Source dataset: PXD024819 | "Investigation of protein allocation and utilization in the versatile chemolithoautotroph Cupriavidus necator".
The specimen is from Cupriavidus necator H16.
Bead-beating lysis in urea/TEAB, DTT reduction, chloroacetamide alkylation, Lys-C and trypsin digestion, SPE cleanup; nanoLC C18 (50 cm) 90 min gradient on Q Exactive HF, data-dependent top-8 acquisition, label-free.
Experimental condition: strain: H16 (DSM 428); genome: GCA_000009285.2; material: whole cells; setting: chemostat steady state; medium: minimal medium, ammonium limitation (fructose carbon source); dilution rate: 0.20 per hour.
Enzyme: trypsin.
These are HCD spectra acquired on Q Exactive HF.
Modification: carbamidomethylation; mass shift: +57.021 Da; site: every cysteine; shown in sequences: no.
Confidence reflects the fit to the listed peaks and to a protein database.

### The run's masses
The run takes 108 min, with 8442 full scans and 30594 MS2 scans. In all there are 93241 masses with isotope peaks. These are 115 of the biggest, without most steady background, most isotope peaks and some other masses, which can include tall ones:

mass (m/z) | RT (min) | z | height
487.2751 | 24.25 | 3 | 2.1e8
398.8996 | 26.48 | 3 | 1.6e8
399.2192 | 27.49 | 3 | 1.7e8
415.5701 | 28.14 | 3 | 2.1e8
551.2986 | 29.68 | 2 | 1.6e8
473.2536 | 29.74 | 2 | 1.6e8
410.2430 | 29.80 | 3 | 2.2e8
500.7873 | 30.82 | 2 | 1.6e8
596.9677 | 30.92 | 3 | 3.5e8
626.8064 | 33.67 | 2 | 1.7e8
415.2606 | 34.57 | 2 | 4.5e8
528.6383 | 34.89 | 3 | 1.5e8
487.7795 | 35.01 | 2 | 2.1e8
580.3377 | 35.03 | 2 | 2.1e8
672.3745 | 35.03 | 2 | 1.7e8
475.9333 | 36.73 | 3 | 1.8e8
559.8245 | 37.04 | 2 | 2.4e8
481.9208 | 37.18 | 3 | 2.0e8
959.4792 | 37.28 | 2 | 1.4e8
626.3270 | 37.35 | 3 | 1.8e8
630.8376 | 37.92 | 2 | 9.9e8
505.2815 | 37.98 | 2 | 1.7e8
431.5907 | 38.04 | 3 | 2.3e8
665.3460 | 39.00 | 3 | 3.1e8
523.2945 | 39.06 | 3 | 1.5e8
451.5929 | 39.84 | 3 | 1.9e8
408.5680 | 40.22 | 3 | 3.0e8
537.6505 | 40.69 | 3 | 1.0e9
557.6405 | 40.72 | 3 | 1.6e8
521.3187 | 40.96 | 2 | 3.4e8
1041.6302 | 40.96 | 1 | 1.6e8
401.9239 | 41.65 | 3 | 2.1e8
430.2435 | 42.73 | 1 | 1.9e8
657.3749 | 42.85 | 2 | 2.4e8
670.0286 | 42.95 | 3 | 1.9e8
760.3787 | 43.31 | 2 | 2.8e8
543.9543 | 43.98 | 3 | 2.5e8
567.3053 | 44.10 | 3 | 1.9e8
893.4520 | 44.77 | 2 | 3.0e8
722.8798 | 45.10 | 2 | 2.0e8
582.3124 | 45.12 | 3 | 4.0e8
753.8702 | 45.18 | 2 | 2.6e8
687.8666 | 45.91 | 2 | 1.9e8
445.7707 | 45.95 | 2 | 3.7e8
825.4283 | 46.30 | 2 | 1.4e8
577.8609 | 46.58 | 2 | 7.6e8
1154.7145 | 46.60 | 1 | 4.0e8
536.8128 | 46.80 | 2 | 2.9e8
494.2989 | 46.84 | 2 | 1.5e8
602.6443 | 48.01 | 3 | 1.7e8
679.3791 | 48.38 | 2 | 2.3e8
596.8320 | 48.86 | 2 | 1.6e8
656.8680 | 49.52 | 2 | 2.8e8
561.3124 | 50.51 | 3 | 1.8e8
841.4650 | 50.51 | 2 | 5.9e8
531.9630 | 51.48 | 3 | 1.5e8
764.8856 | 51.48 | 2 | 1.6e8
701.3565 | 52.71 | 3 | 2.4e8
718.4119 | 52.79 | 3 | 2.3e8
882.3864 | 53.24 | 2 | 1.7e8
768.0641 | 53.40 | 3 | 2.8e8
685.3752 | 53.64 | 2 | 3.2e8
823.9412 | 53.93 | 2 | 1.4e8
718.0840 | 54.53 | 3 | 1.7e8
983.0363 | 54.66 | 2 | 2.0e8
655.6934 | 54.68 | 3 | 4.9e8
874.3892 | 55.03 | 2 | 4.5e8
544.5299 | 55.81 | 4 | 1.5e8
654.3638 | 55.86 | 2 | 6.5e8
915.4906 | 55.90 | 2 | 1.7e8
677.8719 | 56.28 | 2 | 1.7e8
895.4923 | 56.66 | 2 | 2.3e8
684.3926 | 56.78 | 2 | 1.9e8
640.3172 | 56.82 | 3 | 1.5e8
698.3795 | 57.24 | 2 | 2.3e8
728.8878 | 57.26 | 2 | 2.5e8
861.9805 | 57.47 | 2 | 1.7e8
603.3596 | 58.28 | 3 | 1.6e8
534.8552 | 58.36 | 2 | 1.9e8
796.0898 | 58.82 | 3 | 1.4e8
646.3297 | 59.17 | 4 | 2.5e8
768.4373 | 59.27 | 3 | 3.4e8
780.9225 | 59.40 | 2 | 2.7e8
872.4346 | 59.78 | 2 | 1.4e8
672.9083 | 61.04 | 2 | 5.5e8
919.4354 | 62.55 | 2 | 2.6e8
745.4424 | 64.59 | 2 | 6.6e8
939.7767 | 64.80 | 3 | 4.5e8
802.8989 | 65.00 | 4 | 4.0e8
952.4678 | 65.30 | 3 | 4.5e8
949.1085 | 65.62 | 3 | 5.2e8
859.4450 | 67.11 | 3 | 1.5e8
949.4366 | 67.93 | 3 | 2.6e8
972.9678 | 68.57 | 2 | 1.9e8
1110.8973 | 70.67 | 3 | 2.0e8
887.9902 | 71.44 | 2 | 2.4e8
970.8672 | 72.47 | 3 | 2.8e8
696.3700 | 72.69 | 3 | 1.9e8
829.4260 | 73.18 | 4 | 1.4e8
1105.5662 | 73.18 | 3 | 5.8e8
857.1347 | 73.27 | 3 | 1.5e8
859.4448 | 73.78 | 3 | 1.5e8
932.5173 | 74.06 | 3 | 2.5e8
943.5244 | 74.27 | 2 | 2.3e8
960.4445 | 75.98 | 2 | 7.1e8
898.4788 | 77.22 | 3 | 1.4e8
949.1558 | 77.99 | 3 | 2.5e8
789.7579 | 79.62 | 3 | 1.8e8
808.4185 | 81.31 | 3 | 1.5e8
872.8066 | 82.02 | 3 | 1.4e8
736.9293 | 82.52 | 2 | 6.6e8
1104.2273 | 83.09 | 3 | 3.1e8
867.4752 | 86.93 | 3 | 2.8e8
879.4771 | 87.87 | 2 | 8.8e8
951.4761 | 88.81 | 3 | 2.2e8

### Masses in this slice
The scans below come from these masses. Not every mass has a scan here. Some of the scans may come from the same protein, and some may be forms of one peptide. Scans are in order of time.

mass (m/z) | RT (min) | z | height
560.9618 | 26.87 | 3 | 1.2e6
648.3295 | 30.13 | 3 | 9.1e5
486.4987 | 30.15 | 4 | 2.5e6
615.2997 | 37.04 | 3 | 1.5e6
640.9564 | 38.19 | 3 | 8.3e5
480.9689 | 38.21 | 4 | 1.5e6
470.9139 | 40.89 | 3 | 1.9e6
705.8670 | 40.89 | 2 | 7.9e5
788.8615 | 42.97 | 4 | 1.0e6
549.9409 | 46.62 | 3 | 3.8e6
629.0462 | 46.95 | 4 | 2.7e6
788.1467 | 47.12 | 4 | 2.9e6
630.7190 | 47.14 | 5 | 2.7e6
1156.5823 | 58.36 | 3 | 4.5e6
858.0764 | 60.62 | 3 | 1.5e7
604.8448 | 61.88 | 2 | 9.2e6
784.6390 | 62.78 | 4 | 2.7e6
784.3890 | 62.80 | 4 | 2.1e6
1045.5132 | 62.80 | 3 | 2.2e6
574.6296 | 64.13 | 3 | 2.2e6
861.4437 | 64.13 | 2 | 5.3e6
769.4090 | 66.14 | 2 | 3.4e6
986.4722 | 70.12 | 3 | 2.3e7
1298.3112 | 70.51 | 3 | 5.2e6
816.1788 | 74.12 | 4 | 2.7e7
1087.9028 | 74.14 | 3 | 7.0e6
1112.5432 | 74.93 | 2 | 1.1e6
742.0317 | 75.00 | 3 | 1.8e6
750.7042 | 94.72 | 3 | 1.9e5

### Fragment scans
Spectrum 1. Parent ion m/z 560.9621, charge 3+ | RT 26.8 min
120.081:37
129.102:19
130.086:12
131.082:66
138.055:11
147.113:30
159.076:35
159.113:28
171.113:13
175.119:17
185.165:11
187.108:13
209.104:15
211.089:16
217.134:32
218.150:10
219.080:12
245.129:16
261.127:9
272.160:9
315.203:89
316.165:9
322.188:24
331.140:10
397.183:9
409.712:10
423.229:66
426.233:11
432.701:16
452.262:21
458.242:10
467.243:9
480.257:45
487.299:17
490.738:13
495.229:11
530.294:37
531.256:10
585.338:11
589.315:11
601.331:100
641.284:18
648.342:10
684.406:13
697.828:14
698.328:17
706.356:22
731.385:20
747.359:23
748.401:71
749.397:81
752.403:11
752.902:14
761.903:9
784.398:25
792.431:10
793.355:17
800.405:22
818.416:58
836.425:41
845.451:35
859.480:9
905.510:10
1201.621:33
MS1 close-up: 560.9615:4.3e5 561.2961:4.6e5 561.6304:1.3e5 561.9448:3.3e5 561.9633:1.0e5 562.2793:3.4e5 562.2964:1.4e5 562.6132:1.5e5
Fragment matches: y1 at 147.113, y2 at 218.150, y3 at 315.203, y5 at 530.294, y6 at 601.331, y7 at 748.401, y8 at 845.451, y8^2 at 423.229, y12 at 1201.621, y15^2 at 761.903, b2 at 159.076, b3 at 272.160, b5 at 480.257, b7 at 648.342, b8 at 749.397, b9 at 836.425, b10^2 at 467.243, y1-H2O at 129.102, y1-NH3 at 130.086, y4-NH3 at 426.233, y15-H2O^2 at 752.902, b8-H2O at 731.385, b9-H2O at 818.416, b9-H2O^2 at 409.712, b10-H2O^2 at 458.242, a2 at 131.082, a5 at 452.262, internal-AH at 209.104, internal-PF-CO at 217.134, internal-PF at 245.129, internal-PFA at 316.165, internal-LAH at 322.188, internal-PFASQ at 531.256, imm(F) at 120.081
Peptide matches:
  SALAHPATSPFASQPAK, high, 99%
From: Transketolase (tktA, Q0K6Z9)

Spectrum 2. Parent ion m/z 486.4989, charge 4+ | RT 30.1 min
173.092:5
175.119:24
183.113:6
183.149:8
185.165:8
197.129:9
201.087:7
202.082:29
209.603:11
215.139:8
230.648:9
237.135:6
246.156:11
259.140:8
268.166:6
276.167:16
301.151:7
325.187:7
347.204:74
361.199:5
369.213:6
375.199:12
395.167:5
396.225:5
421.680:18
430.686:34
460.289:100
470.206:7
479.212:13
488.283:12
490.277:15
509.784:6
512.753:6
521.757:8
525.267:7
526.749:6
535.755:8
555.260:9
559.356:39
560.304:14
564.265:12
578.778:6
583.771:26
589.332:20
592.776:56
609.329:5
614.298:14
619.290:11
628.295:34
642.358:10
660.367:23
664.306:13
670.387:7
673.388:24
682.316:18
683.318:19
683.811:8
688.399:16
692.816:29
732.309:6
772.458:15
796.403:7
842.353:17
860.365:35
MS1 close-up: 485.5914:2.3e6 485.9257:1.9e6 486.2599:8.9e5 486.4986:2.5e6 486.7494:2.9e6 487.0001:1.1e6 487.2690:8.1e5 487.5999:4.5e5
Fragment matches: y1 at 175.119, y2 at 276.167, y3 at 347.204, y4 at 460.289, y4^2 at 230.648, y5 at 559.356, y6 at 688.399, b7 at 732.309, b8^2 at 395.167, b9 at 860.365, b9^2 at 430.686, b10^2 at 479.212, b11^2 at 535.755, b12^2 at 564.265, b13^2 at 592.776, b14^2 at 628.295, b15^2 at 692.816, y2-NH3 at 259.140, y6-H2O at 670.387, b9-H2O at 842.353, b9-H2O^2 at 421.680, b10-H2O^2 at 470.206, b11-H2O^2 at 526.749, b12-H2O^2 at 555.260, b13-H2O^2 at 583.771, b14-H2O^2 at 619.290, b15-H2O^2 at 683.811, internal-AT at 173.092, internal-AE at 201.087, internal-VH at 237.135, internal-PLG at 268.166, internal-PLGG at 325.187, internal-PLGGA at 396.225, internal-PLGGAE at 525.267
Peptide matches:
  EGGHDVHGAPLGGAEVLATR, high, 99%
From: Transketolase (tktA, Q0K6Z9)

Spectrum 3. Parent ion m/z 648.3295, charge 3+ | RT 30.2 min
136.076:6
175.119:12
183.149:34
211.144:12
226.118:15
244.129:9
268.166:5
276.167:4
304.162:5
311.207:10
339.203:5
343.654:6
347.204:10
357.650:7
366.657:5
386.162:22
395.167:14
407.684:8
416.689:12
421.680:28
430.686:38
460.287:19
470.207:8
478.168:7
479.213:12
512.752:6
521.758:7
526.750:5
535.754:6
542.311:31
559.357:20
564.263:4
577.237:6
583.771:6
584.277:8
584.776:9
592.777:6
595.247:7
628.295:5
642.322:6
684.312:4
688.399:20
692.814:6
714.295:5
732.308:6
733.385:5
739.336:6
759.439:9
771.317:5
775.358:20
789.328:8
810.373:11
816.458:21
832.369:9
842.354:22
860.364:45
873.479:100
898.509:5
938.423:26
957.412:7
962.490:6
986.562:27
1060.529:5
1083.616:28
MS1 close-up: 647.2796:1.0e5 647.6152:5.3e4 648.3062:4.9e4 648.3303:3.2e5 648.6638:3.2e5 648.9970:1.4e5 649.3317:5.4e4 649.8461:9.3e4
The same neutral mass as scan 2, at another charge and at about the same time. Recurring here: that scan's b14^2, b15^2, y1, y2, y3, y4, y5 and y6.
Fragment matches: y1 at 175.119, y2 at 276.167, y3 at 347.204, y4 at 460.287, y5 at 559.357, y6 at 688.399, y7 at 759.439, y8 at 816.458, y9 at 873.479, y10 at 986.562, y11 at 1083.616, y11^2 at 542.311, b6 at 595.247, b7 at 732.308, b7^2 at 366.657, b8 at 789.328, b8^2 at 395.167, b9 at 860.364, b9^2 at 430.686, b10 at 957.412, b10^2 at 479.213, b11^2 at 535.754, b12^2 at 564.263, b13^2 at 592.777, b14^2 at 628.295, b15^2 at 692.814, b5-H2O at 478.168, b6-H2O at 577.237, b7-H2O at 714.295, b7-H2O^2 at 357.650, b8-H2O at 771.317, b8-H2O^2 at 386.162, b9-H2O at 842.354, b9-H2O^2 at 421.680, b10-H2O^2 at 470.207, b11-H2O^2 at 526.750, b13-H2O^2 at 583.771, a9 at 832.369, prec-H2O^3 at 642.322, internal-PL-CO at 183.149, internal-PL at 211.144, internal-GAP at 226.118, internal-PLG at 268.166, internal-GAPL at 339.203, b13-H2O^2 13C at 584.277, b13-H2O^2 13C2 at 584.776
Peptide matches:
  EGGHDVHGAPLGGAEVLATR, high, 99%
From: Transketolase (tktA, Q0K6Z9)

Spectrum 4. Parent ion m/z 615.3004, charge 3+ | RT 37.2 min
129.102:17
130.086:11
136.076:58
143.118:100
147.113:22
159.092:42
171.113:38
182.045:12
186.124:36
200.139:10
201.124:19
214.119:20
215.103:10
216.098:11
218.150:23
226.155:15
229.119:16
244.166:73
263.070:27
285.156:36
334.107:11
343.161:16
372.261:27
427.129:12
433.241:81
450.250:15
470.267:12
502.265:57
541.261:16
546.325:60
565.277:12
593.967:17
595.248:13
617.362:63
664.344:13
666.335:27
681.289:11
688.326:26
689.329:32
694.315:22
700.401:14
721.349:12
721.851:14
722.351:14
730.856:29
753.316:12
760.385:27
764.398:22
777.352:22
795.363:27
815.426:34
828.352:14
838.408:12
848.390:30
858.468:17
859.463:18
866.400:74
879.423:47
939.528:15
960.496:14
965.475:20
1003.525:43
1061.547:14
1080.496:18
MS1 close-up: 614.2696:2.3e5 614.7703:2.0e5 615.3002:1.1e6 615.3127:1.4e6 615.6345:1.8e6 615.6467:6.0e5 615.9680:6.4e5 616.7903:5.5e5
Fragment matches: y1 at 147.113, y2 at 218.150, y4 at 433.241, y5 at 546.325, y6 at 617.362, y7 at 764.398, y8 at 879.423, b2 at 171.113, b4 at 343.161, b6 at 595.248, b7 at 694.315, b8 at 795.363, b9 at 866.400, b10 at 965.475, b11 at 1080.496, y1-H2O at 129.102, y1-NH3 at 130.086, y2-H2O at 200.139, y2-NH3 at 201.124, y7-CH4SO at 700.401, y8-CH4SO at 815.426, b8-H2O at 777.352, b9-H2O at 848.390, a2 at 143.118, a9 at 838.408, prec-CH4SO^3 at 593.967, internal-DV at 215.103, internal-SQ at 216.098, internal-ID at 229.119, internal-DM[Oxidation] at 263.070, internal-DM[Oxidation]A at 334.107
Peptide matches:
  GIDGHDVTAVDM[Oxidation]AISQAK, high, 99%
From: Transketolase (tktA, Q0K6Z9)

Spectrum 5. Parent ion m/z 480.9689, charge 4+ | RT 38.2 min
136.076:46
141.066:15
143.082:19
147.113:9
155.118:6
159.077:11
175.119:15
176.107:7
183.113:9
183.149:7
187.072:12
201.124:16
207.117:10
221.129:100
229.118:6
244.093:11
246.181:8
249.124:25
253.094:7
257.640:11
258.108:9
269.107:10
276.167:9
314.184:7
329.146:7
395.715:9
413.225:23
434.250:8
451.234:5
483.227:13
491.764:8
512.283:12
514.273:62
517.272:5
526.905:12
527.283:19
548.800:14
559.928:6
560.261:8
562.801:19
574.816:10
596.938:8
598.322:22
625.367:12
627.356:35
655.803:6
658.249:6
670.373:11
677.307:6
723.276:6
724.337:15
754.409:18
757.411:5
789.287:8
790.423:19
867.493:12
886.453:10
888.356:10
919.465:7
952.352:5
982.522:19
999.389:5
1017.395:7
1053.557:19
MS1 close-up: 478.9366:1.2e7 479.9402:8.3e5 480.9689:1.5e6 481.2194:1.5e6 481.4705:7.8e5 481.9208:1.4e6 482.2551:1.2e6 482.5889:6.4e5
Fragment matches: y1 at 175.119, y2 at 276.167, y3 at 413.225, y3^2 at 207.117, y4 at 514.273, y4^2 at 257.640, y5 at 627.356, y5^2 at 314.184, y6 at 790.423, y6^2 at 395.715, y7 at 919.465, y10^2 at 655.803, y11^2 at 724.337, y11^3 at 483.227, y12^3 at 526.905, y13^3 at 559.928, b3 at 244.093, y7-H2O^2 at 451.234, imm(Y) at 136.076, y13^3 13C at 560.261
Peptide matches:
  GGEVMHDEFEYLTHTR, high, 99%
From: Uncharacterized protein (H16_A2510, Q0K8S3)
Probable co-eluting peptide: TFAAADLELHEVK (3+), giving y1 at 147.113, y2 at 246.181, b2 at 249.124, y4 at 512.283, y5 at 625.367, y6 at 754.409, y7 at 867.493, y8 at 982.522, y9 at 1053.557

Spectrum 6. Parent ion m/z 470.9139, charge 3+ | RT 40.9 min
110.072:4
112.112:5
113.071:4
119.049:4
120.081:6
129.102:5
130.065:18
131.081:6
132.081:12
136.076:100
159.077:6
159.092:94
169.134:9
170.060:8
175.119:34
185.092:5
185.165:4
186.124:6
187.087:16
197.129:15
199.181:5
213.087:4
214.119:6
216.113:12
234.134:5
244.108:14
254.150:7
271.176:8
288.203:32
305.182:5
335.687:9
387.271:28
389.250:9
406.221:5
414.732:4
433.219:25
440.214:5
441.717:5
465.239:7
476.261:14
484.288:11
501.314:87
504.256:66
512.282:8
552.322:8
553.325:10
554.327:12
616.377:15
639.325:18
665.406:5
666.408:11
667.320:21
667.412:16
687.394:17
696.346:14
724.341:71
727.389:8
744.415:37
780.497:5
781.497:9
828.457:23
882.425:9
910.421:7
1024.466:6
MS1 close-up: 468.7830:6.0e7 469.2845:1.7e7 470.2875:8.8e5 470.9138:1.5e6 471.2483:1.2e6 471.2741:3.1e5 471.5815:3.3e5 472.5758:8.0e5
Fragment matches: y1 at 175.119, y2 at 288.203, y3 at 387.271, y4 at 501.314, y5 at 687.394, y6 at 744.415, b3 at 433.219, b4 at 504.256, b5 at 667.320, b6 at 724.341, b7 at 910.421, b8 at 1024.466, y2-NH3 at 271.176, y4-NH3 at 484.288, y5-NH3^2 at 335.687, y6-NH3 at 727.389, a4 at 476.261, a5 at 639.325, a6 at 696.346, a7 at 882.425, prec-NH3^3 at 465.239, internal-NV-CO at 186.124, internal-NV at 214.119, internal-GW-CO at 216.113, internal-GW at 244.108, imm(F) at 120.081, imm(Y) at 136.076, imm(W) at 159.092
Peptide matches:
  RFEAYGWNVIR, high, 99%
From: Transketolase (tktA, Q0K6Z9)

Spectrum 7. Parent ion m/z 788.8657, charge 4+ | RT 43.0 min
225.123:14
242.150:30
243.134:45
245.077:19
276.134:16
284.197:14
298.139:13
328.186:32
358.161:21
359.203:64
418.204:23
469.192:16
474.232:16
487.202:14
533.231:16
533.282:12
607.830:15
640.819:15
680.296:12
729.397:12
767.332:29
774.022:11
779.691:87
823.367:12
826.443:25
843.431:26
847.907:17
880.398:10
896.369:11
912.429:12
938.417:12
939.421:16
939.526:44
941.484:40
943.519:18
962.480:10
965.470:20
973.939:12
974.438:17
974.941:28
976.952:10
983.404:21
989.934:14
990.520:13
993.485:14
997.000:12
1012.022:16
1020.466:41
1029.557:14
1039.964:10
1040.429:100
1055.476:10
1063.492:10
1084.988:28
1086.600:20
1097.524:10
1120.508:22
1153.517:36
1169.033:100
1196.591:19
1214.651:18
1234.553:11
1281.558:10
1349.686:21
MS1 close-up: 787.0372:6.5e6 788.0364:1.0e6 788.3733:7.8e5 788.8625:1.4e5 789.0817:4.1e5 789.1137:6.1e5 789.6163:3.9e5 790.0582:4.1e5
Fragment matches: y3 at 359.203, y4 at 474.232, y11^2 at 640.819, y15^2 at 847.907, y16^2 at 912.429, y17^2 at 976.952, y18^2 at 1020.466, y19^2 at 1084.988, y20^2 at 1120.508, y21^2 at 1169.033, y21^3 at 779.691, y22^2 at 1234.553, y22^3 at 823.367, b3 at 328.186, internal-PAE at 298.139, internal-LED at 358.161, internal-ELED at 487.202
Peptide matches:
  VVELEDMPAESEEDAIDGRIVHEDDPSR, fairly high, 90%
From: Uncharacterized protein (H16_A2510, Q0K8S3)

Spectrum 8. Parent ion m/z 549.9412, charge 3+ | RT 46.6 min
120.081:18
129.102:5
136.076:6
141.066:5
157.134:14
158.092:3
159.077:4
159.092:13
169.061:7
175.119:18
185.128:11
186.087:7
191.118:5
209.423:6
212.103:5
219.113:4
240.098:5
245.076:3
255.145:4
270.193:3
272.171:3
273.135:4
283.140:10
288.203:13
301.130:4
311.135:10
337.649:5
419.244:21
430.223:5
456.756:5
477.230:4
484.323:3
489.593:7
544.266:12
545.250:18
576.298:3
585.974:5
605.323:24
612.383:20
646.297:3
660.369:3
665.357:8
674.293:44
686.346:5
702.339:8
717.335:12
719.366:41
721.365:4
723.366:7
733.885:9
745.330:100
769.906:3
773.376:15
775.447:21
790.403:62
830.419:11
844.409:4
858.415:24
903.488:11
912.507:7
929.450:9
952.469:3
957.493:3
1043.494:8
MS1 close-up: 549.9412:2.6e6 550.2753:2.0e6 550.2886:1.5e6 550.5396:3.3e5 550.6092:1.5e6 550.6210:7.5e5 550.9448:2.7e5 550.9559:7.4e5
Fragment matches: y1 at 175.119, y2 at 288.203, y3 at 419.244, y4 at 605.323, y5 at 719.366, y6 at 790.403, y7 at 903.488, b2 at 270.193, b3 at 430.223, b4 at 545.250, b5 at 674.293, b5^2 at 337.649, b6 at 745.330, b7 at 858.415, b8 at 929.450, b9 at 1043.494, y1-NH3 at 158.092, y5-NH3 at 702.339, y6-NH3 at 773.376, y8-NH3 at 957.493, a5 at 646.297, a6 at 717.335, a7 at 830.419, prec-NH3^3 at 544.266, internal-AI-CO at 157.134, internal-AI at 185.128, internal-AN at 186.087, internal-DE at 245.076, internal-NW-CO at 273.135, internal-NW at 301.130, imm(W) at 159.092
Peptide matches:
  RICDEAIANWMLR, high, 99%
From: Uncharacterized protein (H16_A2510, Q0K8S3)
Probable co-eluting peptide: EGAALAFAHGFNVHYGAVIPR (4+), giving y2 at 272.171, y4 at 484.323, y6 at 612.383, y7 at 775.447, y8 at 912.507

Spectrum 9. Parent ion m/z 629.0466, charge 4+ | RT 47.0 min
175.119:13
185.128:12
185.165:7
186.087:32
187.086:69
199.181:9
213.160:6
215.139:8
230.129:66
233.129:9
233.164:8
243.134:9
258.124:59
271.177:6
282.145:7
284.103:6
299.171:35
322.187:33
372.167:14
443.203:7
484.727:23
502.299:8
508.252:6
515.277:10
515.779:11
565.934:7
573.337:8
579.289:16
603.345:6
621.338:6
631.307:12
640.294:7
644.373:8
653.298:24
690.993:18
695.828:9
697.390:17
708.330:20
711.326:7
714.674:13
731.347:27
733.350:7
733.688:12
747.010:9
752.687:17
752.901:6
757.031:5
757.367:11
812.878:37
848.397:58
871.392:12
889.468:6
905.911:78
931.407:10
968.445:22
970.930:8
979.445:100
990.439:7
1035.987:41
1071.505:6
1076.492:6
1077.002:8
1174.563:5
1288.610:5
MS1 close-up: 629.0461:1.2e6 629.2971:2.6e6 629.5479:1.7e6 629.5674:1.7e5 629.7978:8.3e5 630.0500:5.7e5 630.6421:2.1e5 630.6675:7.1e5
Fragment matches: y1 at 175.119, y2 at 322.187, y4 at 508.252, y5 at 579.289, y6 at 708.330, y7 at 871.392, y8 at 968.445, y8^2 at 484.727, y10^2 at 631.307, y11^2 at 695.828, y12^2 at 731.347, y13^2 at 812.878, y14^2 at 848.397, y14^3 at 565.934, y15^2 at 905.911, y16^2 at 979.445, y16^3 at 653.298, y17^2 at 1035.987, y17^3 at 690.993, y18^2 at 1071.505, y18^3 at 714.674, y19^3 at 752.687, b2 at 258.124, b3 at 372.167, b4 at 443.203, y16-NH3^2 at 970.930, a2 at 230.129, internal-AL at 185.128, internal-NA at 186.087, internal-NAL at 299.171
Peptide matches:
  AWNALFDAYAERHPYEAGEFR, high, 99%
From: Transketolase (tktA, Q0K6Z9)

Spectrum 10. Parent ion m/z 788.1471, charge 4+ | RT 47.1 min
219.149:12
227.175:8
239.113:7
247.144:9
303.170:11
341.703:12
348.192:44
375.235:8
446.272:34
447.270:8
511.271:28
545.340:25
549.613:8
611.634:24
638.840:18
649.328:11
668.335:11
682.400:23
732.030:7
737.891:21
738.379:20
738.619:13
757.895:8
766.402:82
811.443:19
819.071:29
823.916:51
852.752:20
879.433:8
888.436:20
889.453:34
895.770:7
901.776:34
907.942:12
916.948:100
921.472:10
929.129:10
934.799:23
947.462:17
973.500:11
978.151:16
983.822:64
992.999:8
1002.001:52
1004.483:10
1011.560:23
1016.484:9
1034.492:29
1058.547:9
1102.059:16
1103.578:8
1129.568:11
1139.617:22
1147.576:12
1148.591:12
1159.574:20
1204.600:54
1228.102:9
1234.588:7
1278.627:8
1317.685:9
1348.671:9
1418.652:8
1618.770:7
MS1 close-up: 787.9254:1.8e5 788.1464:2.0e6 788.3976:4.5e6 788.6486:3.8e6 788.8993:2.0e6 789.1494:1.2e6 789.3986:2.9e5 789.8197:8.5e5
Fragment matches: y3 at 375.235, y4 at 446.272, y5 at 545.340, y6 at 682.400, y6^2 at 341.703, y7 at 811.443, y9 at 1011.560, y10 at 1139.617, y11^2 at 638.840, y13^2 at 737.891, y14^2 at 766.402, y14^3 at 511.271, y15^2 at 823.916, y15^3 at 549.613, y16^2 at 888.436, y17^2 at 916.948, y17^3 at 611.634, y18^3 at 649.328, y19^2 at 1002.001, y19^3 at 668.335, y20^2 at 1058.547, y21^2 at 1102.059, y22^2 at 1159.574, y23^2 at 1228.102, y23^3 at 819.071, y24^2 at 1278.627, y24^3 at 852.752, y25^3 at 901.776, y26^3 at 934.799, y27^3 at 983.822, b3 at 348.192, b8 at 947.462, b9 at 1034.492, b10 at 1147.576, b11 at 1204.600, b12 at 1317.685, b15 at 1618.770, b23^2 at 1234.588, y14-NH3^2 at 757.895, y16-H2O^2 at 879.433, y17-H2O^2 at 907.942, y19-H2O^2 at 992.999, b9-H2O at 1016.484, b10-H2O at 1129.568, internal-FV-CO at 219.149, internal-TH at 239.113, internal-FV at 247.144
Peptide matches:
  SLFVFTHDSIGLGEDGPTHQSIEHVASLR, high, 99%
From: Transketolase (tktA, Q0K6Z9)

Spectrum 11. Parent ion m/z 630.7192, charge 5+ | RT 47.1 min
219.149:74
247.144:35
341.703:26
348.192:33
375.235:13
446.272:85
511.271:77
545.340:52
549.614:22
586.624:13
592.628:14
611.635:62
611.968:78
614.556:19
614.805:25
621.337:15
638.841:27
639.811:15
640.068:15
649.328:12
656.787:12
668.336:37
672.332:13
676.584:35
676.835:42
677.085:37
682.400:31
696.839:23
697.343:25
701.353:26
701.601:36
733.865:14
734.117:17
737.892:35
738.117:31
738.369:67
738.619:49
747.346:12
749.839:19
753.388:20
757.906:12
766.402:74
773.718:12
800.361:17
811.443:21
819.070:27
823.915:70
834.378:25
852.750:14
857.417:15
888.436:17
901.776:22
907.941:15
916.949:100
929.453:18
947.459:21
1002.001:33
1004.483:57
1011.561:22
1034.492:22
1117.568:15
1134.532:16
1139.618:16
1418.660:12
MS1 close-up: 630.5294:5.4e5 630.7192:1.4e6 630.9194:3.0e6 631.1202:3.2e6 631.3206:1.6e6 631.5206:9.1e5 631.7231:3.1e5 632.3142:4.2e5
Same neutral mass as scan 10, in a different charge state and at about the same time. The peaks in common include that scan's y17^2, y17^3, y18^3, y19^2, y19^3, y23^3, y24^3 and y25^3.
Fragment matches: y3 at 375.235, y4 at 446.272, y5 at 545.340, y6 at 682.400, y6^2 at 341.703, y7 at 811.443, y9 at 1011.561, y10 at 1139.618, y11^2 at 638.841, y13^2 at 737.892, y14^2 at 766.402, y14^3 at 511.271, y15^2 at 823.915, y15^3 at 549.614, y16^2 at 888.436, y16^3 at 592.628, y17^2 at 916.949, y17^3 at 611.635, y18^3 at 649.328, y19^2 at 1002.001, y19^3 at 668.336, y23^3 at 819.070, y24^3 at 852.750, y25^3 at 901.776, b3 at 348.192, b8 at 947.459, b9 at 1034.492, y17-H2O^2 at 907.941, b8-H2O at 929.453, internal-FV-CO at 219.149, internal-FV at 247.144, y17^3 13C at 611.968
Peptide matches:
  SLFVFTHDSIGLGEDGPTHQSIEHVASLR, high, 99%
From: Transketolase (tktA, Q0K6Z9)

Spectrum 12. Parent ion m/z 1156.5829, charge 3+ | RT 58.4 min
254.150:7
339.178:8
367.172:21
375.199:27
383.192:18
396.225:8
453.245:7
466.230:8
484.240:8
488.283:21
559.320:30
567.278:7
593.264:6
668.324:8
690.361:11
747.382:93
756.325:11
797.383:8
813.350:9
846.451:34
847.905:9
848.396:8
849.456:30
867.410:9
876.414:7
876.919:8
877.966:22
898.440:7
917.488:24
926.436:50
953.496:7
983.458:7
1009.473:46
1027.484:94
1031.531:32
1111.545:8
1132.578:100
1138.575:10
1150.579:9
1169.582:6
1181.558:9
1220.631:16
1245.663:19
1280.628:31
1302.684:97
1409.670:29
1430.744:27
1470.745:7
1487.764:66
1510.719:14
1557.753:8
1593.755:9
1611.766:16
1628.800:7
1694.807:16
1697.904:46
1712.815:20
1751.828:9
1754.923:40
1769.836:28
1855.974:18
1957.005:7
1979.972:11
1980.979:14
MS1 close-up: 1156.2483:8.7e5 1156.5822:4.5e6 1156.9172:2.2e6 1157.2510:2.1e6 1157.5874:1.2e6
Fragment matches: y3 at 375.199, y4 at 488.283, y5 at 559.320, y6 at 690.361, y7 at 747.382, y8 at 846.451, y9 at 917.488, y10 at 1031.531, y11 at 1132.578, y12 at 1245.663, y13 at 1302.684, y14 at 1430.744, y15 at 1487.764, y17 at 1697.904, y17^2 at 849.456, y18 at 1754.923, y18^2 at 877.966, y19 at 1855.974, y20 at 1957.005, y25^2 at 1220.631, b4 at 367.172, b6 at 593.264, b7 at 756.325, b8 at 813.350, b9 at 926.436, b10 at 1027.484, b12 at 1181.558, b13 at 1280.628, b14 at 1409.670, b15 at 1510.719, b16 at 1611.766, b17 at 1712.815, b18 at 1769.836, b20 at 1979.972, b23^2 at 1111.545, y15-NH3 at 1470.745, b10-H2O at 1009.473, b16-H2O at 1593.755, b16-H2O^2 at 797.383, b17-H2O at 1694.807, b17-H2O^2 at 847.905, b18-H2O at 1751.828, b18-H2O^2 at 876.414, a4 at 339.178, a9 at 898.440, prec-NH3^3 at 1150.579, internal-PGV at 254.150, internal-PGVE at 383.192, internal-PLGQ at 396.225, internal-PLGQG at 453.245, internal-PGVET at 484.240, b18-H2O^2 13C at 876.919, b20 13C at 1980.979
Peptide matches:
  TAGHPEYGITPGVETTTGPLGQGITNAVGMALAER isolated at M+1, high, 99%
From: Transketolase (tktA, Q0K6Z9)

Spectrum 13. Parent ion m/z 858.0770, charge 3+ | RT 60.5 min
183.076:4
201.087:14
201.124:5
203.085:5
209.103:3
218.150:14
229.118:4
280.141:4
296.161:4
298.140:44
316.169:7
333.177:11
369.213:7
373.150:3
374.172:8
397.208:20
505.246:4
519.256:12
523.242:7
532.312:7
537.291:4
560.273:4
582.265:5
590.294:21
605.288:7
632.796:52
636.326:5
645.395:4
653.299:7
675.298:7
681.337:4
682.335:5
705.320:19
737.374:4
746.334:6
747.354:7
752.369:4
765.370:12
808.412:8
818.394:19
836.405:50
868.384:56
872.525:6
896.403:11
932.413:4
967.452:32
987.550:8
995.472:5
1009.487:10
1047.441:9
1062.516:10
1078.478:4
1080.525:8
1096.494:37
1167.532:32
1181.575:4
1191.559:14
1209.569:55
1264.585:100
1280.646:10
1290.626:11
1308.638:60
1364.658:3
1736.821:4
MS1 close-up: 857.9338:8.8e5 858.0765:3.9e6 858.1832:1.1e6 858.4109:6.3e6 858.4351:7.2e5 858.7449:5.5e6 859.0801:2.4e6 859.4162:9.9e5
Fragment matches: y2 at 218.150, y3 at 333.177, y4 at 519.256, y5 at 590.294, y6 at 705.320, y7 at 868.384, y8 at 967.452, y9 at 1096.494, y10 at 1167.532, y11 at 1264.585, y11^2 at 632.796, y12^2 at 682.335, y15 at 1736.821, b2 at 201.087, b7 at 765.370, b8 at 836.405, b10 at 1080.525, b11 at 1209.569, b11^2 at 605.288, b12 at 1308.638, y2-NH3 at 201.124, y9-H2O at 1078.478, b2-H2O at 183.076, b3-H2O at 296.161, b7-H2O at 747.354, b8-H2O at 818.394, b10-H2O at 1062.516, b11-H2O at 1191.559, b12-H2O at 1290.626, a7 at 737.374, a8 at 808.412, a11 at 1181.575, a12 at 1280.646, internal-AH at 209.103, internal-EV at 229.118, internal-AHA at 280.141, internal-PAE at 298.140, internal-DAW at 373.150, internal-PFE at 374.172, internal-EVPA at 397.208, internal-PAEVY at 560.273, internal-PAEVYD at 675.298
Peptide matches:
  EALGWAHAPFEVPAEVYDAWDAK, high, 99%
From: Transketolase (tktA, Q0K6Z9)

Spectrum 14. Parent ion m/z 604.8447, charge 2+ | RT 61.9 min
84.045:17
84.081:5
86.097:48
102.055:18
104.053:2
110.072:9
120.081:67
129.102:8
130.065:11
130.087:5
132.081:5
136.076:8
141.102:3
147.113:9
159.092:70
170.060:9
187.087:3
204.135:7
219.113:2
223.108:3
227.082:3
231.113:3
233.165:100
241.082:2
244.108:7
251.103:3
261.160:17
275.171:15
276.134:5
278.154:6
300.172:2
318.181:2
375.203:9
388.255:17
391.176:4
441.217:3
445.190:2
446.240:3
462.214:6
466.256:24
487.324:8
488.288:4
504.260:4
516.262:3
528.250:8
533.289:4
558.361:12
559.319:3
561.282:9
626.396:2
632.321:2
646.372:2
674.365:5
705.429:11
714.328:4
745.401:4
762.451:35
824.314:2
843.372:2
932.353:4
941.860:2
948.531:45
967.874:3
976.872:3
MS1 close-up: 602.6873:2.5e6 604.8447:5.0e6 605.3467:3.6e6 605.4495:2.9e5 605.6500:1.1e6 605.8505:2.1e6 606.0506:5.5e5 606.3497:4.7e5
Fragment matches: y1 at 147.113, y2 at 204.135, y3 at 275.171, y4 at 388.255, y5 at 487.324, y6 at 558.361, y7 at 705.429, y8 at 762.451, y9 at 948.531, b2 at 261.160, b4 at 504.260, y1-H2O at 129.102, y1-NH3 at 130.087, y9-NH3^2 at 466.256, a2 at 233.165, internal-FA at 219.113, internal-WG at 244.108, internal-GFA at 276.134, internal-IW at 300.172, internal-FAV at 318.181, internal-GFAV at 375.203, internal-WGF at 391.176, internal-WGFA at 462.214, imm(K-NH3) at 84.081, imm(L/I) at 86.097, imm(F) at 120.081, imm(W) at 159.092
Peptide matches:
  FIWGFAVIAGK, high, 99%
From: Uncharacterized protein (H16_A2510, Q0K8S3)

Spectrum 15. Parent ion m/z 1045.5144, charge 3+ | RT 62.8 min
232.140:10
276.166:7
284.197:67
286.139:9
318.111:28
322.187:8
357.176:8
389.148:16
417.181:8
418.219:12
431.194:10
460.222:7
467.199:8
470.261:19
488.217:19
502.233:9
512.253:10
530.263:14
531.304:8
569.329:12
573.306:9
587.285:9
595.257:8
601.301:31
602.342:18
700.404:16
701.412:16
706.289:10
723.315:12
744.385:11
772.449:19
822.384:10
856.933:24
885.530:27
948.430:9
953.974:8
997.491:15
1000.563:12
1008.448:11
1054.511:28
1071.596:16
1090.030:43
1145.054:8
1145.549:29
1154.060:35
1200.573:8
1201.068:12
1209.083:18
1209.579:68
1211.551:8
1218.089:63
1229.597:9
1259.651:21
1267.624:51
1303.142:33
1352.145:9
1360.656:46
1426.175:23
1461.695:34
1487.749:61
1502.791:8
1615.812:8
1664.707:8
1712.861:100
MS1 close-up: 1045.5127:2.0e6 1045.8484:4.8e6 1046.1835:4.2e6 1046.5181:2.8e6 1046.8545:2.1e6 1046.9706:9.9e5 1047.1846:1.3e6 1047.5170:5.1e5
Fragment matches: y2 at 232.140, y3 at 418.219, y4 at 531.304, y5 at 602.342, y6 at 701.412, y7 at 772.449, y8 at 885.530, y9 at 1000.563, y10 at 1071.596, y12 at 1259.651, y14 at 1487.749, y14^2 at 744.385, y16 at 1615.812, y17 at 1712.861, y17^2 at 856.933, y19^2 at 953.974, y20^2 at 997.491, y21^2 at 1054.511, y22^2 at 1090.030, y23^2 at 1154.060, y24^2 at 1218.089, y25^2 at 1267.624, y26^2 at 1303.142, y27^2 at 1360.656, y28^2 at 1426.175, y29^2 at 1461.695, b3 at 284.197, b5 at 530.263, b6 at 601.301, y23-H2O^2 at 1145.054, y23-NH3^2 at 1145.549, y24-H2O^2 at 1209.083, y24-NH3^2 at 1209.579, y27-NH3^2 at 1352.145, b5-H2O at 512.253, a6 at 573.306, internal-DAV at 286.139, internal-AMD at 318.111, internal-AMDA at 389.148, internal-MDAV at 417.181, internal-LAMD at 431.194
Peptide matches:
  VLAMDAVQQANSGHPGAPMGMADIAVALWGR, high, 99%
From: Transketolase (tktA, Q0K6Z9)

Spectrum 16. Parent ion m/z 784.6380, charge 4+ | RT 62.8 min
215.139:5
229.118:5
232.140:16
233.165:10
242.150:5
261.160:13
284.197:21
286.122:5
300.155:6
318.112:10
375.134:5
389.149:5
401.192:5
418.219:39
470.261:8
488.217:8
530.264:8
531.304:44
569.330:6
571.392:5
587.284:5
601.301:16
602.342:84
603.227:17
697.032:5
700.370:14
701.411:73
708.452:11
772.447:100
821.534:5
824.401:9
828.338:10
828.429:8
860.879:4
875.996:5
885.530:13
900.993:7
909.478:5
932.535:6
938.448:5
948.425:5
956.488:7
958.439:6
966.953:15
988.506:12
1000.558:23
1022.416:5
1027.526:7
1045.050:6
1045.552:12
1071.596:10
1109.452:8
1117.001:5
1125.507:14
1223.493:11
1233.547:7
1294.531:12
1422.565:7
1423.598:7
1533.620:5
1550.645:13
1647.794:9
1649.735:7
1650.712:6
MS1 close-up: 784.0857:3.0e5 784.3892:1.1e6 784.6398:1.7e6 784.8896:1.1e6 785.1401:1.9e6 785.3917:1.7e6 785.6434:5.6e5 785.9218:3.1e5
Fragment matches: y2 at 232.140, y3 at 418.219, y4 at 531.304, y5 at 602.342, y6 at 701.411, y7 at 772.447, y8 at 885.530, y9 at 1000.558, y10 at 1071.596, b3 at 284.197, b5 at 530.264, b6 at 601.301, b7 at 700.370, b8 at 828.429, b9 at 956.488, b10 at 1027.526, b17 at 1647.794, b17^2 at 824.401, b19^2 at 938.448, b20^2 at 966.953, b23^2 at 1125.507, y3-NH3 at 401.192, b20-NH3^2 at 958.439, b23-NH3^2 at 1117.001, internal-DI at 229.118, internal-AVA at 242.150, internal-PMG at 286.122, internal-ADI at 300.155, internal-AMD at 318.112, internal-GMAD at 375.134, internal-AMDA at 389.149, internal-PMGMAD at 603.227
Peptide matches:
  VLAMDAVQQANSGHPGAPMGMADIAVALWGR isolated at M+1, high, 99%
From: Transketolase (tktA, Q0K6Z9)

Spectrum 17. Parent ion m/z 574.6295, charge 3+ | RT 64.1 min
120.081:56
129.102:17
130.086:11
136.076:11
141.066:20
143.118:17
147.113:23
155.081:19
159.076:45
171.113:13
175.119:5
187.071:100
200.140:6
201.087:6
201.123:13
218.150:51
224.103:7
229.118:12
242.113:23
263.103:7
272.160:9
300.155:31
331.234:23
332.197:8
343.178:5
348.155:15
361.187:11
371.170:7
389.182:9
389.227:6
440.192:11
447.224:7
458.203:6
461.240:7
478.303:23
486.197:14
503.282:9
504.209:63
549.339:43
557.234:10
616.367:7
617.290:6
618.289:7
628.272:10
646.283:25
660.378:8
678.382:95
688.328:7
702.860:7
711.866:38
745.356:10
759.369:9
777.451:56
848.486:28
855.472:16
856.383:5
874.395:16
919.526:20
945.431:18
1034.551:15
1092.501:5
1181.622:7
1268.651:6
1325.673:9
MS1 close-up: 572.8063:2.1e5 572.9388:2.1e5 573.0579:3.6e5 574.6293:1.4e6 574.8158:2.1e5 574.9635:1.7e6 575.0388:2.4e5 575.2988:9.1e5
Fragment matches: y1 at 147.113, y2 at 218.150, y3 at 331.234, y4 at 478.303, y5 at 549.339, y6 at 678.382, y7 at 777.451, y7^2 at 389.227, y8 at 848.486, y9 at 919.526, y10 at 1034.551, y11 at 1181.622, y12 at 1268.651, y13 at 1325.673, y14^2 at 711.866, b2 at 187.071, b3 at 300.155, b7 at 688.328, b9 at 874.395, b10 at 945.431, y1-H2O at 129.102, y1-NH3 at 130.086, y2-H2O at 200.140, y2-NH3 at 201.123, y6-H2O at 660.378, y14-H2O^2 at 702.860, b9-H2O at 856.383, a2 at 159.076, a3 at 272.160, internal-AV-CO at 143.118, internal-PG at 155.081, internal-AV at 171.113, internal-EA at 201.087, internal-PGS-H2O at 224.103, internal-VE at 229.118, internal-PGS at 242.113, internal-FD at 263.103, internal-AFI at 332.197, internal-EAF at 348.155, internal-PGSF at 389.182, internal-VEAF at 447.224, internal-EAFI at 461.240, internal-PGSFD at 504.209, imm(F) at 120.081
Peptide matches:
  GELPGSFDAAVEAFIAK, high, 99%
From: Transketolase (tktA, Q0K6Z9)

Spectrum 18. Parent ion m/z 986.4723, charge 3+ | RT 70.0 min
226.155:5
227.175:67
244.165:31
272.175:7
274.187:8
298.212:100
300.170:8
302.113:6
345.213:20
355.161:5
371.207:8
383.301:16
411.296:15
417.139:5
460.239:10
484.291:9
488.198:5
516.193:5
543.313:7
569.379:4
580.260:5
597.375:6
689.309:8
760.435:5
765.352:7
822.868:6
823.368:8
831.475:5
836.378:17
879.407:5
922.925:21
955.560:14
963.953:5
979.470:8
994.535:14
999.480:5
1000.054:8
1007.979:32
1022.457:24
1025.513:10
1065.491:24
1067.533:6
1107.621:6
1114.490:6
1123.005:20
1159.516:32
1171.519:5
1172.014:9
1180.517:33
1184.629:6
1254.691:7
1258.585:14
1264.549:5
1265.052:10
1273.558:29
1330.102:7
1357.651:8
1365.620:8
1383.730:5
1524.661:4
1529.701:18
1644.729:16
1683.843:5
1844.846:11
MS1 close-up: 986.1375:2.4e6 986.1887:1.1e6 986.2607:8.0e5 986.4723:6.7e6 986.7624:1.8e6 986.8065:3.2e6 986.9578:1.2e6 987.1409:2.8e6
Fragment matches: y2 at 244.165, y3 at 345.213, y4 at 460.239, y6 at 689.309, y7 at 836.378, y8 at 1022.457, y9 at 1159.516, y9^2 at 580.260, y10 at 1258.585, y11 at 1357.651, y13 at 1529.701, y13^2 at 765.352, y14 at 1644.729, y14^2 at 822.868, y15^2 at 879.407, y16 at 1844.846, y16^2 at 922.925, y17^2 at 979.470, y18^2 at 1007.979, y19^2 at 1065.491, y20^2 at 1123.005, y21^2 at 1180.517, y22^2 at 1273.558, y23^2 at 1330.102, y24^2 at 1365.620, b2 at 227.175, b3 at 298.212, b4 at 411.296, b5 at 597.375, b9 at 999.480, y2-H2O at 226.155, y20-NH3^2 at 1114.490, y21-H2O^2 at 1171.519, y21-NH3^2 at 1172.014, y22-H2O^2 at 1264.549, y22-NH3^2 at 1265.052, a4 at 383.301, a5 at 569.379, internal-LW-CO at 272.175, internal-LW at 300.170, internal-WD at 302.113, internal-ALW at 371.207, internal-WDD at 417.139, internal-IALW at 484.291, y14^2 13C at 823.368
Peptide matches:
  LIALWDDN[Deamidated]GISIDGDVVHWFNDDTPK isolated at M+1, fairly high, 90%
From: Transketolase (tktA, Q0K6Z9)

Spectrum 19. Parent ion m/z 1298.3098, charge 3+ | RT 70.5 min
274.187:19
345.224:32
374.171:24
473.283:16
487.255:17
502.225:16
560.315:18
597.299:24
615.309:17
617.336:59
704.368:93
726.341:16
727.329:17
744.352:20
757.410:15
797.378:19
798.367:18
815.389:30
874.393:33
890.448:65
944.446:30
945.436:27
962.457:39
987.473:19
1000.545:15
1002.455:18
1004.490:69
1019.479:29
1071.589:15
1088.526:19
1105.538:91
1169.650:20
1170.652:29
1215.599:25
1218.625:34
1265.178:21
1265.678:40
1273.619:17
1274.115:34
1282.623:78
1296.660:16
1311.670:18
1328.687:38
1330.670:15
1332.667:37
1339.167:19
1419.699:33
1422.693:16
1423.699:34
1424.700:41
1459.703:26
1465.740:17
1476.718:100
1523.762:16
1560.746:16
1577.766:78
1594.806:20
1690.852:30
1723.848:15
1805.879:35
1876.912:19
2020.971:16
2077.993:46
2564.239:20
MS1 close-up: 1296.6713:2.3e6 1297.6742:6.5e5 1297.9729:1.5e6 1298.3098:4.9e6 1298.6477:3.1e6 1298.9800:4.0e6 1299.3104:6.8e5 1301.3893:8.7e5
Fragment matches: y2 at 274.187, y3 at 345.224, y4 at 473.283, y5 at 560.315, y6 at 617.336, y7 at 704.368, y8 at 890.448, y9 at 1004.490, y10 at 1105.538, y11 at 1218.625, y12 at 1332.667, y13 at 1419.699, y14 at 1476.718, y15 at 1577.766, y16 at 1690.852, y17 at 1805.879, y18 at 1876.912, y20 at 2020.971, y21 at 2077.993, y25 at 2564.239, y25^2 at 1282.623, y26^2 at 1339.167, y29^2 at 1465.740, b5 at 502.225, b6 at 615.309, b7 at 744.352, b8 at 815.389, b9 at 962.457, b10 at 1019.479, b12 at 1215.599, b13 at 1328.687, y9-NH3 at 987.473, y14-NH3 at 1459.703, y15-NH3 at 1560.746, y25-H2O^2 at 1273.619, y25-NH3^2 at 1274.115, b6-H2O at 597.299, b7-H2O at 726.341, b7-NH3 at 727.329, b8-H2O at 797.378, b8-NH3 at 798.367, b9-H2O at 944.446, b9-NH3 at 945.436, b10-NH3 at 1002.455, internal-PEF at 374.171, internal-LPEF at 487.255
Peptide matches:
  ASQNTIEAFGPVLPEFLGGSADLTGSNLTNWSGSQAVR isolated at M+1, high, 99%
From: Transketolase (tktA, Q0K6Z9)

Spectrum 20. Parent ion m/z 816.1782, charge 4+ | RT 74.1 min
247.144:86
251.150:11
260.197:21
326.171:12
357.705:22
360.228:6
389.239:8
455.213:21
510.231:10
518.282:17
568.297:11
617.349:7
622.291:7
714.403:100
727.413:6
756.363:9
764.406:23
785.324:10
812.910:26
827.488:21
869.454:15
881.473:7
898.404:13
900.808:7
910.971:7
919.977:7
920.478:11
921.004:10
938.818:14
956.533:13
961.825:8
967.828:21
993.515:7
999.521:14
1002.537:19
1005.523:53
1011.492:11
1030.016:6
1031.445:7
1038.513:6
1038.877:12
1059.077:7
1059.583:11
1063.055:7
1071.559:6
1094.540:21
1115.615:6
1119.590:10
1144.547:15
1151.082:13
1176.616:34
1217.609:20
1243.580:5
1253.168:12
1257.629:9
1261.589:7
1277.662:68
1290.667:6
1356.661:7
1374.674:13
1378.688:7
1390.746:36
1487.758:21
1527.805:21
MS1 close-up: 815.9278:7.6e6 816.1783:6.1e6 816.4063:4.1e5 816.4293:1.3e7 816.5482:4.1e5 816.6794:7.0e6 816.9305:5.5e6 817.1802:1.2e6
Fragment matches: y2 at 260.197, y3 at 389.239, y4 at 518.282, y5 at 617.349, y6 at 714.403, y6^2 at 357.705, y7 at 827.488, y8 at 956.533, y9 at 1119.590, y10 at 1176.616, y11 at 1277.662, y12 at 1390.746, y13 at 1527.805, y13^2 at 764.406, y16^2 at 921.004, y17^2 at 1002.537, y18^2 at 1059.077, y19^2 at 1115.615, y22^2 at 1253.168, y23^3 at 881.473, y25^3 at 938.818, y26^3 at 967.828, y27^3 at 1005.523, b2 at 247.144, b3 at 360.228, b7 at 756.363, b11 at 1144.547, b12 at 1257.629, b20^2 at 1071.559, b22^2 at 1217.609, internal-LH at 251.150, internal-PVE at 326.171, internal-PVEE at 455.213, internal-PVEEL at 568.297, y18^2 13C at 1059.583
Peptide matches:
  FVLSN[Deamidated]GHGSMLIYSLLHLTGYELPVEELK isolated at M+1, fairly high, 90%
From: Transketolase (tktA, Q0K6Z9)

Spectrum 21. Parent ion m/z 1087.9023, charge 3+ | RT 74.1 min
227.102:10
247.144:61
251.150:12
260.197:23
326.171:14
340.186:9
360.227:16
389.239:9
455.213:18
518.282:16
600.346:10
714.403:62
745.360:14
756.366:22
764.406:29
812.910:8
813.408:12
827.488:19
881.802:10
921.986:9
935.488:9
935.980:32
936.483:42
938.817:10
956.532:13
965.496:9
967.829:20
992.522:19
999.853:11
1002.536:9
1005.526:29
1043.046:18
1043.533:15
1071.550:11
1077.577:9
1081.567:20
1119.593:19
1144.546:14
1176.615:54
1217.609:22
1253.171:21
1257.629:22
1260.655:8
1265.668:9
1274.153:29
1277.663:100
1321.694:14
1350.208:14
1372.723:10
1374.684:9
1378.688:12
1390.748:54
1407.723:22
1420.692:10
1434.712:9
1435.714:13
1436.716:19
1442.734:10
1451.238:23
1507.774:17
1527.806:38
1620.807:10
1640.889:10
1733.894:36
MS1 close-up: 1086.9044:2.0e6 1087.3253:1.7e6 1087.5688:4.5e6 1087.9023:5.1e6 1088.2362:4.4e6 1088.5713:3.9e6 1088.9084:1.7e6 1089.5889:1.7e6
Fragment matches: y2 at 260.197, y3 at 389.239, y4 at 518.282, y6 at 714.403, y7 at 827.488, y8 at 956.532, y9 at 1119.593, y10 at 1176.615, y11 at 1277.663, y12 at 1390.748, y13 at 1527.806, y13^2 at 764.406, y14 at 1640.889, y17^2 at 1002.536, y22^2 at 1253.171, y23^2 at 1321.694, y24^2 at 1350.208, y25^2 at 1407.723, y26^2 at 1451.238, y26^3 at 967.829, y27^2 at 1507.774, y27^3 at 1005.526, b2 at 247.144, b3 at 360.227, b7 at 756.366, b11 at 1144.546, b12 at 1257.629, b13 at 1420.692, b15 at 1620.807, b16 at 1733.894, b17^2 at 935.980, b18^2 at 992.522, b19^2 at 1043.046, b20^2 at 1071.550, b22^2 at 1217.609, b23^2 at 1274.153, y26-NH3^2 at 1442.734, b14-H2O^2 at 745.360, prec-H2O^3 at 1081.567, internal-LH at 251.150, internal-PVE at 326.171, internal-ELP at 340.186, internal-PVEE at 455.213, b17^2 13C at 936.483
Peptide matches:
  FVLSN[Deamidated]GHGSMLIYSLLHLTGYELPVEELK isolated at M+1, fairly high, 90%
From: Transketolase (tktA, Q0K6Z9)

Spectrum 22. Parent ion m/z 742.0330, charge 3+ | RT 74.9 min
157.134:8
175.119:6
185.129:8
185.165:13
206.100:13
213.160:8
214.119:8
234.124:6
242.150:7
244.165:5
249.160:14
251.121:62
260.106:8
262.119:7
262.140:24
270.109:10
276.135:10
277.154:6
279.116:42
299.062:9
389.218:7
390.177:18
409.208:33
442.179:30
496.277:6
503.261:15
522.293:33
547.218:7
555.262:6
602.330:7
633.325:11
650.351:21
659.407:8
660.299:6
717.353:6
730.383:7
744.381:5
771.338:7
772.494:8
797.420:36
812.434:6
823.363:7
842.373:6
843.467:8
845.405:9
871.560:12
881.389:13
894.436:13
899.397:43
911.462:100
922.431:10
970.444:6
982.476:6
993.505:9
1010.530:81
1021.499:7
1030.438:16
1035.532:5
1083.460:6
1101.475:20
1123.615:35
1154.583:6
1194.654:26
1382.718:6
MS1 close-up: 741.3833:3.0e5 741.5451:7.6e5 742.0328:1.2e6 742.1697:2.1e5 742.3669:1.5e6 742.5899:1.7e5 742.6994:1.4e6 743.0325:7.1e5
Fragment matches: y2 at 262.140, y3 at 409.208, y4 at 522.293, y5 at 650.351, y6 at 797.420, y7 at 911.462, y8 at 1010.530, y9 at 1123.615, y10 at 1194.654, y12 at 1382.718, b2 at 279.116, b3 at 442.179, b4 at 555.262, b6 at 771.338, b7 at 842.373, b8 at 899.397, b9 at 1030.438, b10 at 1101.475, y5-NH3 at 633.325, y7-NH3 at 894.436, y8-NH3 at 993.505, b8-H2O at 881.389, b10-H2O at 1083.460, a2 at 251.121, internal-AL-CO at 157.134, internal-AL at 185.129, internal-LV-CO at 185.165, internal-LV at 213.160, internal-VN at 214.119, internal-NF-CO at 234.124, internal-QL at 242.150, internal-YI-CO at 249.160, internal-AGM at 260.106, internal-NF at 262.119, internal-FQ at 276.135, internal-YI at 277.154, internal-FQL at 389.218, internal-NFQ at 390.177, internal-NFQL at 503.261
Peptide matches:
  MFYITDAGMALVNFQLFDK, high, 99%
From: Uncharacterized protein (H16_A2510, Q0K8S3)

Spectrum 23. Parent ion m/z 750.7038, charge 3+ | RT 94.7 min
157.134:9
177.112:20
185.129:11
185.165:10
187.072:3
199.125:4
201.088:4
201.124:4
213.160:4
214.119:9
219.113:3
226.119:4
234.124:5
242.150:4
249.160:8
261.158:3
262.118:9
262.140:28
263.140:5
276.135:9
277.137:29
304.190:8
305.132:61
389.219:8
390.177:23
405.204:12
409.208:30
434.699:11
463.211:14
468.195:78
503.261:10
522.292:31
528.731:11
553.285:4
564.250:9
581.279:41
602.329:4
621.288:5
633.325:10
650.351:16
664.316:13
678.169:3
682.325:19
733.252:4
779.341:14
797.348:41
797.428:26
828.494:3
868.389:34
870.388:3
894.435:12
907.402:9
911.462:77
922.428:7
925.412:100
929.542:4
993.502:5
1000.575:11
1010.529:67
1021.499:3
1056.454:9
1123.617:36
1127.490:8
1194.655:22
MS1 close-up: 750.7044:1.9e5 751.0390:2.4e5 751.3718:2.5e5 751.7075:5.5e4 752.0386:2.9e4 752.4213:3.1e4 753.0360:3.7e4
Against scan 22, this peptide measures about 26.01 Da heavier. Shared peaks include that scan's y2, y3, y4, y5, y7, y8, y9 and y10. Shifted by that mass: scan 22's b2 to 305.132, b3 to 468.195, b4 to 581.279, b6 to 797.348, b7 to 868.389.
Fragment matches: y2 at 262.140, y3 at 409.208, y4 at 522.292, y5 at 650.351, y7 at 911.462, y8 at 1010.529, y9 at 1123.617, y10 at 1194.655, b2 at 305.132, b3 at 468.195, b4 at 581.279, b5 at 682.325, b6 at 797.348, b7 at 868.389, b8 at 925.412, b9 at 1056.454, b10 at 1127.490, y5-NH3 at 633.325, y7-NH3 at 894.435, y8-NH3 at 993.502, b5-H2O at 664.316, b6-H2O at 779.341, b8-H2O at 907.402, a2 at 277.137, a4 at 553.285, internal-AL-CO at 157.134, internal-AL at 185.129, internal-LV-CO at 185.165, internal-DA at 187.072, internal-LV at 213.160, internal-VN at 214.119, internal-NF-CO at 234.124, internal-QL at 242.150, internal-LF at 261.158, internal-NF at 262.118, internal-FQ at 276.135, internal-FQL at 389.219, internal-NFQ at 390.177, internal-NFQL at 503.261
Peptide matches:
  [Delta:H(2)C(2)]-MFYITDAGMALVNFQLFDK, fairly high, 85%
  none of these, very low, 15%
From: Uncharacterized protein (H16_A2510, Q0K8S3)

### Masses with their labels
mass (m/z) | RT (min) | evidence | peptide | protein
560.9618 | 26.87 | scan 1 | SALAHPATSPFASQPAK | tktA
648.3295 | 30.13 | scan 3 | EGGHDVHGAPLGGAEVLATR | tktA
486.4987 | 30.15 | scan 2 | EGGHDVHGAPLGGAEVLATR | tktA
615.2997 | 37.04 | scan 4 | GIDGHDVTAVDM[Oxidation]AISQAK | tktA
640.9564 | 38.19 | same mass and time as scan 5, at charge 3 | GGEVMHDEFEYLTHTR | Uncharacterized protein (Q0K8S3)
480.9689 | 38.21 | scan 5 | GGEVMHDEFEYLTHTR | Uncharacterized protein (Q0K8S3)
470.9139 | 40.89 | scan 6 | RFEAYGWNVIR | tktA
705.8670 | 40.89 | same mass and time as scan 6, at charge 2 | RFEAYGWNVIR | tktA
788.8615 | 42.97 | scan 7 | VVELEDMPAESEEDAIDGRIVHEDDPSR | Uncharacterized protein (Q0K8S3)
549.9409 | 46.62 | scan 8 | RICDEAIANWMLR | Uncharacterized protein (Q0K8S3)
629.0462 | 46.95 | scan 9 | AWNALFDAYAERHPYEAGEFR | tktA
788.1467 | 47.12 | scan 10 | SLFVFTHDSIGLGEDGPTHQSIEHVASLR | tktA
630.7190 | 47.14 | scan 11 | SLFVFTHDSIGLGEDGPTHQSIEHVASLR | tktA
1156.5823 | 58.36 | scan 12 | TAGHPEYGITPGVETTTGPLGQGITNAVGMALAER isolated at M+1 | tktA
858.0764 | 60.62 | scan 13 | EALGWAHAPFEVPAEVYDAWDAK | tktA
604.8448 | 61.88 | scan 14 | FIWGFAVIAGK | Uncharacterized protein (Q0K8S3)
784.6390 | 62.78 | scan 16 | VLAMDAVQQANSGHPGAPMGMADIAVALWGR isolated at M+1 | tktA
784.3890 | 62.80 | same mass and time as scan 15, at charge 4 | VLAMDAVQQANSGHPGAPMGMADIAVALWGR | tktA
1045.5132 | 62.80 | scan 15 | VLAMDAVQQANSGHPGAPMGMADIAVALWGR | tktA
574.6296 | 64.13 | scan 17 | GELPGSFDAAVEAFIAK | tktA
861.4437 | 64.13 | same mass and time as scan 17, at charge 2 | GELPGSFDAAVEAFIAK | tktA
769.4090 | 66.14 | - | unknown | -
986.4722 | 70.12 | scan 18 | LIALWDDN[Deamidated]GISIDGDVVHWFNDDTPK isolated at M+1 | tktA
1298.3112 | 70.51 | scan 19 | ASQNTIEAFGPVLPEFLGGSADLTGSNLTNWSGSQAVR isolated at M+1 | tktA
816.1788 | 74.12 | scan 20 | FVLSN[Deamidated]GHGSMLIYSLLHLTGYELPVEELK isolated at M+1 | tktA
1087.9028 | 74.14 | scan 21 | FVLSN[Deamidated]GHGSMLIYSLLHLTGYELPVEELK isolated at M+1 | tktA
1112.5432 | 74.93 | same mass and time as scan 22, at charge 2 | MFYITDAGMALVNFQLFDK | Uncharacterized protein (Q0K8S3)
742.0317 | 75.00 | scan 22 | MFYITDAGMALVNFQLFDK | Uncharacterized protein (Q0K8S3)
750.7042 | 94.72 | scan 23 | [Delta:H(2)C(2)]-MFYITDAGMALVNFQLFDK | Uncharacterized protein (Q0K8S3)

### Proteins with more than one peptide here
- Scans 1, 2, 3, 4, 6, 9, 10, 11, 12, 13, 15, 16, 17, 18, 19, 20 and 21: 13 peptides of Transketolase (tktA, Q0K6Z9). These scans cover residues 2-18, 26-56, 73-101, 110-144, 191-245, 267-309, 318-338, 343-359, 372-409 and 467-495 of its 677 residues.
- Scans 5, 7, 8, 14, 22 and 23: 5 peptides of Uncharacterized protein (H16_A2510, Q0K8S3). These scans cover residues 15-41, 49-95 and 104-116 of its 125 residues.